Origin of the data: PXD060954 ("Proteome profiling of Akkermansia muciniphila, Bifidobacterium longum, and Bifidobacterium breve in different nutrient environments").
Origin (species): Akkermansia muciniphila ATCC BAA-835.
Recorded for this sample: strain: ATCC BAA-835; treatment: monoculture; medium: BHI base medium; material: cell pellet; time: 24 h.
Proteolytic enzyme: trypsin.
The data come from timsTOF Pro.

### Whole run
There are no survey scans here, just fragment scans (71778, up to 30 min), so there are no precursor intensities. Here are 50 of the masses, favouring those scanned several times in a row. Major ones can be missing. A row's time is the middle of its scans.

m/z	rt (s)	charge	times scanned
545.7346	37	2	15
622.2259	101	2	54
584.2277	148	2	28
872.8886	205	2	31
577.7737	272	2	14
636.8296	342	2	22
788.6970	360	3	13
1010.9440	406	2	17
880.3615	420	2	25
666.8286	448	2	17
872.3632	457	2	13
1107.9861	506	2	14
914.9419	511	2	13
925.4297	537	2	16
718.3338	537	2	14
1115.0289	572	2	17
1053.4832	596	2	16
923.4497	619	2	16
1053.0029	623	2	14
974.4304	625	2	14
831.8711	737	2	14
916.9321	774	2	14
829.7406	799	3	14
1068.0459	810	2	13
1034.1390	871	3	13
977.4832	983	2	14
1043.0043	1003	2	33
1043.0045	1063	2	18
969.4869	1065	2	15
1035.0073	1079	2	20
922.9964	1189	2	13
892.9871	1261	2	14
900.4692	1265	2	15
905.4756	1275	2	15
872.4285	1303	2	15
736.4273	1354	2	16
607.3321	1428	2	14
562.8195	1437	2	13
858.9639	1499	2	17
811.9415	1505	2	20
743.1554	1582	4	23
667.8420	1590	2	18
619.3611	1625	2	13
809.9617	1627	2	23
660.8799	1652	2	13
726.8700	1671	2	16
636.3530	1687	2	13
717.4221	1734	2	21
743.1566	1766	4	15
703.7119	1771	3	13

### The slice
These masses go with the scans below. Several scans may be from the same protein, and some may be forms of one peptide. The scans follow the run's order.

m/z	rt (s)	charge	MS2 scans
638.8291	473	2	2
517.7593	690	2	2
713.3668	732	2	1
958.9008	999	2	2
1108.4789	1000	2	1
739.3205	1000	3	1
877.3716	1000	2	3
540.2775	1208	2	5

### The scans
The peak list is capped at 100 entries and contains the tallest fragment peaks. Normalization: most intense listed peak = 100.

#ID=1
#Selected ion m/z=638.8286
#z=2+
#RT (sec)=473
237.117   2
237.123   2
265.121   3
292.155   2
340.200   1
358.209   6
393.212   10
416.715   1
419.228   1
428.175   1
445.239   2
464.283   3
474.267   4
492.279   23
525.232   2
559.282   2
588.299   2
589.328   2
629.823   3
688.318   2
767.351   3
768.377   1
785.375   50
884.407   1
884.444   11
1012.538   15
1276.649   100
Proposed peptide: TYKVPENSPGGK
Confidence in the match: 99%
From: Sulfatase (Amuc_1074, B2UR15)
Peak annotations: 237.123 [a2], 265.121 [b2], 358.209 [y4], 393.212 [b3], 416.715 [b7^2+], 428.175 [PENS internal], 445.239 [y5], 464.283 [a4], 474.267 [b4-H2O], 492.279 [b4], 525.232 [PENSP internal], 559.282 [y6], 588.299 [y11^2+], 589.328 [b5], 629.823 [parent-H2O^2+], 688.318 [y7], 785.375 [y8], 884.444 [y9], 1012.538 [y10], 1276.649 [parent]

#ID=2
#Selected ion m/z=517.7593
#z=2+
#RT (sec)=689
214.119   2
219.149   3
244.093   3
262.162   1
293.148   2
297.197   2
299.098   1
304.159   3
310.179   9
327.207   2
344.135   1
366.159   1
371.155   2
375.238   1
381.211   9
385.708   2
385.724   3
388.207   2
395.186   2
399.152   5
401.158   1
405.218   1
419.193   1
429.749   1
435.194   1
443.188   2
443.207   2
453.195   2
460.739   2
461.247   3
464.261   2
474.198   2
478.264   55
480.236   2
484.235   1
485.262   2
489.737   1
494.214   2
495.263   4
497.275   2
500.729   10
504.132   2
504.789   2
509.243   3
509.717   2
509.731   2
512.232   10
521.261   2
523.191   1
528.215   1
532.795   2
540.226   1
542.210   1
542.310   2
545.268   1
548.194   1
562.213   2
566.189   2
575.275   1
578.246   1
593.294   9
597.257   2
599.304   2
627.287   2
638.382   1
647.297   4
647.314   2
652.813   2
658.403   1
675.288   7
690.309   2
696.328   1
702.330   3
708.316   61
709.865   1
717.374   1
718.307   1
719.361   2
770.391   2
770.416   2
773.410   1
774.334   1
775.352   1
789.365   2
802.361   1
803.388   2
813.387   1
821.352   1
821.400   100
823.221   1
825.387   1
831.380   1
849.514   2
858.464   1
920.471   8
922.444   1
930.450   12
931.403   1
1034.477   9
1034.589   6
Proposed peptide: NVIDDPAYK
Confidence in the match: 99%
From: Sulfatase (Amuc_1074, B2UR15)
Peak annotations: 214.119 [b2], 293.148 [y2-NH3], 310.179 [y2], 327.207 [b3], 381.211 [y3], 399.152 [DDPA internal], 460.739 [y8^2+], 461.247 [y4-NH3], 478.264 [y4], 509.243 [parent-NH3^2+], 540.226 [b5-NH3], 575.275 [y5-H2O], 593.294 [y5], 690.309 [y6-H2O], 708.316 [y6], 803.388 [y7-H2O], 821.400 [y7], 920.471 [y8]

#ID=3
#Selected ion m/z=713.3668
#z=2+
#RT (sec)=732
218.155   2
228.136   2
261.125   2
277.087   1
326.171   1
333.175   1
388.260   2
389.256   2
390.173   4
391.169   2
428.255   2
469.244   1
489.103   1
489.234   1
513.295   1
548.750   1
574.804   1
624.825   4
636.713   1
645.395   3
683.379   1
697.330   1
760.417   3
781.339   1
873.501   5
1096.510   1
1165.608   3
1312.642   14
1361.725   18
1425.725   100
Proposed peptide: LM(ox)EYLDKEGIAK
Confidence in the match: 99%
From: Sulfatase (Amuc_1074, B2UR15)
Peak annotations: 261.125 [b2], 326.171 [b3-CH4SO], 388.260 [y4], 390.173 [b3], 428.255 [y8-H2O^2+], 489.234 [b4-CH4SO], 574.804 [y10-NH3^2+], 645.395 [y6], 760.417 [y7], 781.339 [b6], 873.501 [y8], 1165.608 [y10], 1312.642 [y11], 1425.725 [parent]

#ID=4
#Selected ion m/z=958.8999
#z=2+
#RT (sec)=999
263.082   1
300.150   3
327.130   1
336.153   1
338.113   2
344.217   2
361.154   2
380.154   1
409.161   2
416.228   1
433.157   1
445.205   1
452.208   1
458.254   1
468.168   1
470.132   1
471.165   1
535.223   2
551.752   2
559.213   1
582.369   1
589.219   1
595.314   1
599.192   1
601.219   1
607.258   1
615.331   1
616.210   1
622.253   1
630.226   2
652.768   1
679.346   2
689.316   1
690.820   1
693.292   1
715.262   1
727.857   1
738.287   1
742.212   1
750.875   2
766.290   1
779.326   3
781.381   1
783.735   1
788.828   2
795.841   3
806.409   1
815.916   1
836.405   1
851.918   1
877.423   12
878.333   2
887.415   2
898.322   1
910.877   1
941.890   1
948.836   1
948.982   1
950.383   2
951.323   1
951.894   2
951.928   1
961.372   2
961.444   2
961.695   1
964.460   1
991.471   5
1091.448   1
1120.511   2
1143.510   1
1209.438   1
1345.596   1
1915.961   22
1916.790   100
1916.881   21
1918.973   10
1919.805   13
Proposed peptide: YYC(cam)FYENPGEHNAPR
Confidence in the match: 60%
Other possibilities: other (confidence 40%)
From: Sulfatase (Amuc_1074, B2UR15), if the peptide is right
Peak annotations: 327.130 [b2], 551.752 [y10-H2O^2+], 795.841 [y13^2+], 877.423 [y8], 950.383 [parent-NH3^2+], 991.471 [y9], 1120.511 [y10], 1916.790 [parent]

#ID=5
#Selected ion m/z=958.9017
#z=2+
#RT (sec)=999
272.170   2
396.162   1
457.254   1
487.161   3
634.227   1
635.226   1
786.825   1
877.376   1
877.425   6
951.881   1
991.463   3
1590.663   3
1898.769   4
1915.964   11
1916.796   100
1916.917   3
Proposed peptide: YYC(cam)FYENPGEHNAPR
Confidence in the match: 99%
From: Sulfatase (Amuc_1074, B2UR15)
Peak annotations: 272.170 [y2], 457.254 [y4], 487.161 [b3], 634.227 [b4], 786.825 [y13-H2O^2+], 877.376 [y14^2+], 877.425 [y8], 991.463 [y9], 1590.663 [y13], 1916.796 [parent]

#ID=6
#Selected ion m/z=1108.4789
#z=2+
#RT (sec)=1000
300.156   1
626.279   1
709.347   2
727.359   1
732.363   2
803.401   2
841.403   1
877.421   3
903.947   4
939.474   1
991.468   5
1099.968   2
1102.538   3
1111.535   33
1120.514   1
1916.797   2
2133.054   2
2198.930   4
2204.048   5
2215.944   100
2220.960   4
Proposed peptide: DAIYYC(cam)FYENPGEHNAPR
Confidence in the match: 90%
From: Sulfatase (Amuc_1074, B2UR15)
Peak annotations: 300.156 [b3], 626.279 [b5], 877.421 [y8], 991.468 [y9], 1099.968 [parent-NH3^2+], 1120.514 [y10], 1916.797 [y15], 2215.944 [parent]

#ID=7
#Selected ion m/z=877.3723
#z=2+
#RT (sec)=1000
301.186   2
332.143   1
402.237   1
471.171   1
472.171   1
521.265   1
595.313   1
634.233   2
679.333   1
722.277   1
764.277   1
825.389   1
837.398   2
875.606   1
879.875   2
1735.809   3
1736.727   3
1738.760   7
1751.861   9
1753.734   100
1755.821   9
Proposed peptide: YC(cam)FYENPGEHNAPR
Confidence in the match: 35%
Other possibilities: other (confidence 65%)
From: Sulfatase (Amuc_1074, B2UR15), if the peptide is right
Peak annotations: 471.171 [b3], 634.233 [b4], 1753.734 [parent]

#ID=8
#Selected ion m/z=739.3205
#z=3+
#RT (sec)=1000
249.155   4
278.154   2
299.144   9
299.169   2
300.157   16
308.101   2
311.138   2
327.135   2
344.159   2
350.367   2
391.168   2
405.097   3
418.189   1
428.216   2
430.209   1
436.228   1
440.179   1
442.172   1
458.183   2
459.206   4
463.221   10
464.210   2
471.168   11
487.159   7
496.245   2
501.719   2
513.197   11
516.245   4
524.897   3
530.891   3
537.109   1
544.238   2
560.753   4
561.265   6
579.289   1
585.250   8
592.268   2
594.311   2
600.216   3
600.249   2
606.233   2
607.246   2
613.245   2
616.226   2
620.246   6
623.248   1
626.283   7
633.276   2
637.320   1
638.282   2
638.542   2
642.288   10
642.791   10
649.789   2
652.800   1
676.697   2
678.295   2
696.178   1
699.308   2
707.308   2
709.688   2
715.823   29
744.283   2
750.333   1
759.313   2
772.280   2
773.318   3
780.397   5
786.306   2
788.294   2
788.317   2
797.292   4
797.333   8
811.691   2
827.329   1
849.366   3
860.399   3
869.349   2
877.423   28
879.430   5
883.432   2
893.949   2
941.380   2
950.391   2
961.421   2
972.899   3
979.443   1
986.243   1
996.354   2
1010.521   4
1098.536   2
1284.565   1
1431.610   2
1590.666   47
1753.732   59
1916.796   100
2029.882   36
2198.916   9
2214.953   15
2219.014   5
The same neutral mass as scan 6, at another charge and at about the same time. Shared peaks include that scan's b3, b5, y8 and y15.
Proposed peptide: DAIYYC(cam)FYENPGEHNAPR
Confidence in the match: 99%
From: Sulfatase (Amuc_1074, B2UR15)
Peak annotations: 300.157 [b3], 311.138 [FY internal], 327.135 [YY internal], 430.209 [y8-H2O^2+], 440.179 [FYE internal], 463.221 [b4], 471.168 [YC(cam)F internal], 487.159 [YYC(cam) internal], 496.245 [y9^2+], 560.753 [y10^2+], 594.311 [y5], 600.249 [IYYC(cam) internal], 626.283 [b5], 633.276 [y11-H2O^2+], 642.288 [y11^2+], 642.791 [y11^2+ isotope], 707.308 [y12-NH3^2+], 715.823 [y12^2+], 786.306 [b6], 860.399 [y8-NH3], 877.423 [y8], 950.391 [y15-NH3^2+], 972.899 [b16^2+], 1590.666 [y13], 1753.732 [y14], 1916.796 [y15], 2029.882 [y16]

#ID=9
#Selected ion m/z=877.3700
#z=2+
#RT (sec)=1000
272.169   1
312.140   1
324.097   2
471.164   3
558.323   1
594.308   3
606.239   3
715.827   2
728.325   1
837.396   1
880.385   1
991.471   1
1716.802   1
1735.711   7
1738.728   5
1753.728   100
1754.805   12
Against scan 5, this peptide measures about 163.06 Da lighter. Recurring here: scan 5's y2 and y9. Moved by the same mass: scan 5's b3 to 324.097 (b2 here), b4 to 471.164 (b3 here).
Proposed peptide: YC(cam)FYENPGEHNAPR
Confidence in the match: 90%
From: Sulfatase (Amuc_1074, B2UR15)
Peak annotations: 272.169 [y2], 324.097 [b2], 471.164 [b3], 594.308 [y5], 715.827 [y12^2+], 991.471 [y9], 1753.728 [parent]

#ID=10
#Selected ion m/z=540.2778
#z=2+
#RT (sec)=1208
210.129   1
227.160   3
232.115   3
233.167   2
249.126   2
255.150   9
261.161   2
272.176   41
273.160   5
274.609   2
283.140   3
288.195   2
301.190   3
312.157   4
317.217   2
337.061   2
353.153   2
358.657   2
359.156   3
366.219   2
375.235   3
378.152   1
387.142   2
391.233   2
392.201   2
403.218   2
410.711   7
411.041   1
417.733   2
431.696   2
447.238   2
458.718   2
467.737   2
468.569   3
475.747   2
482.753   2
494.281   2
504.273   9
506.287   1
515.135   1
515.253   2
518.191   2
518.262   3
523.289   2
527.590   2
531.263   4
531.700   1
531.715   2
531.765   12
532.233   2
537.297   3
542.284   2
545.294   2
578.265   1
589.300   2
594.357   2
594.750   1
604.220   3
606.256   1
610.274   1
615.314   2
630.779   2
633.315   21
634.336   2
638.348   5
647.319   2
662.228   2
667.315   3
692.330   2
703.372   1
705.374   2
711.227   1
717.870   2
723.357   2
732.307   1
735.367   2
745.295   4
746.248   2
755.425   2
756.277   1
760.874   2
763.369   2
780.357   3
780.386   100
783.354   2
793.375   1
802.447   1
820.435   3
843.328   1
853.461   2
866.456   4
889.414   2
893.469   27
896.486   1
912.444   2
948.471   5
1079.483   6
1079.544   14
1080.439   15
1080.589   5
Proposed peptide: WIFEESLR
Confidence in the match: 99%
From: Sulfatase (Amuc_1074, B2UR15)
Peak annotations: 261.161 [IF internal], 272.176 [a2], 375.235 [y3], 447.238 [b3], 504.273 [y4], 531.765 [parent-NH3^2+], 615.314 [y5-H2O], 633.315 [y5], 763.369 [y6-NH3], 780.386 [y6], 893.469 [y7], 1079.544 [parent]

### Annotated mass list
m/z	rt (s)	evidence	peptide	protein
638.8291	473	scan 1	TYKVPENSPGGK	Sulfatase (B2UR15)
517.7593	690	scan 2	NVIDDPAYK	Sulfatase (B2UR15)
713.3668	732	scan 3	LM(ox)EYLDKEGIAK	Sulfatase (B2UR15)
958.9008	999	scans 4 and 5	YYC(cam)FYENPGEHNAPR	Sulfatase (B2UR15)
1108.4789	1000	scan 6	DAIYYC(cam)FYENPGEHNAPR	Sulfatase (B2UR15)
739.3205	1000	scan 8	DAIYYC(cam)FYENPGEHNAPR	Sulfatase (B2UR15)
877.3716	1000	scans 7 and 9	YC(cam)FYENPGEHNAPR	Sulfatase (B2UR15)
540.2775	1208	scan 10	WIFEESLR	Sulfatase (B2UR15)

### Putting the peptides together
- Scans 1, 2, 3, 5, 6, 8, 9 and 10: 7 peptides of Sulfatase (Amuc_1074, B2UR15). These scans cover residues 348-359, 383-390, 455-472, 506-514 and 530-541 of its 552 residues. Scans 4 and 7 may belong here too.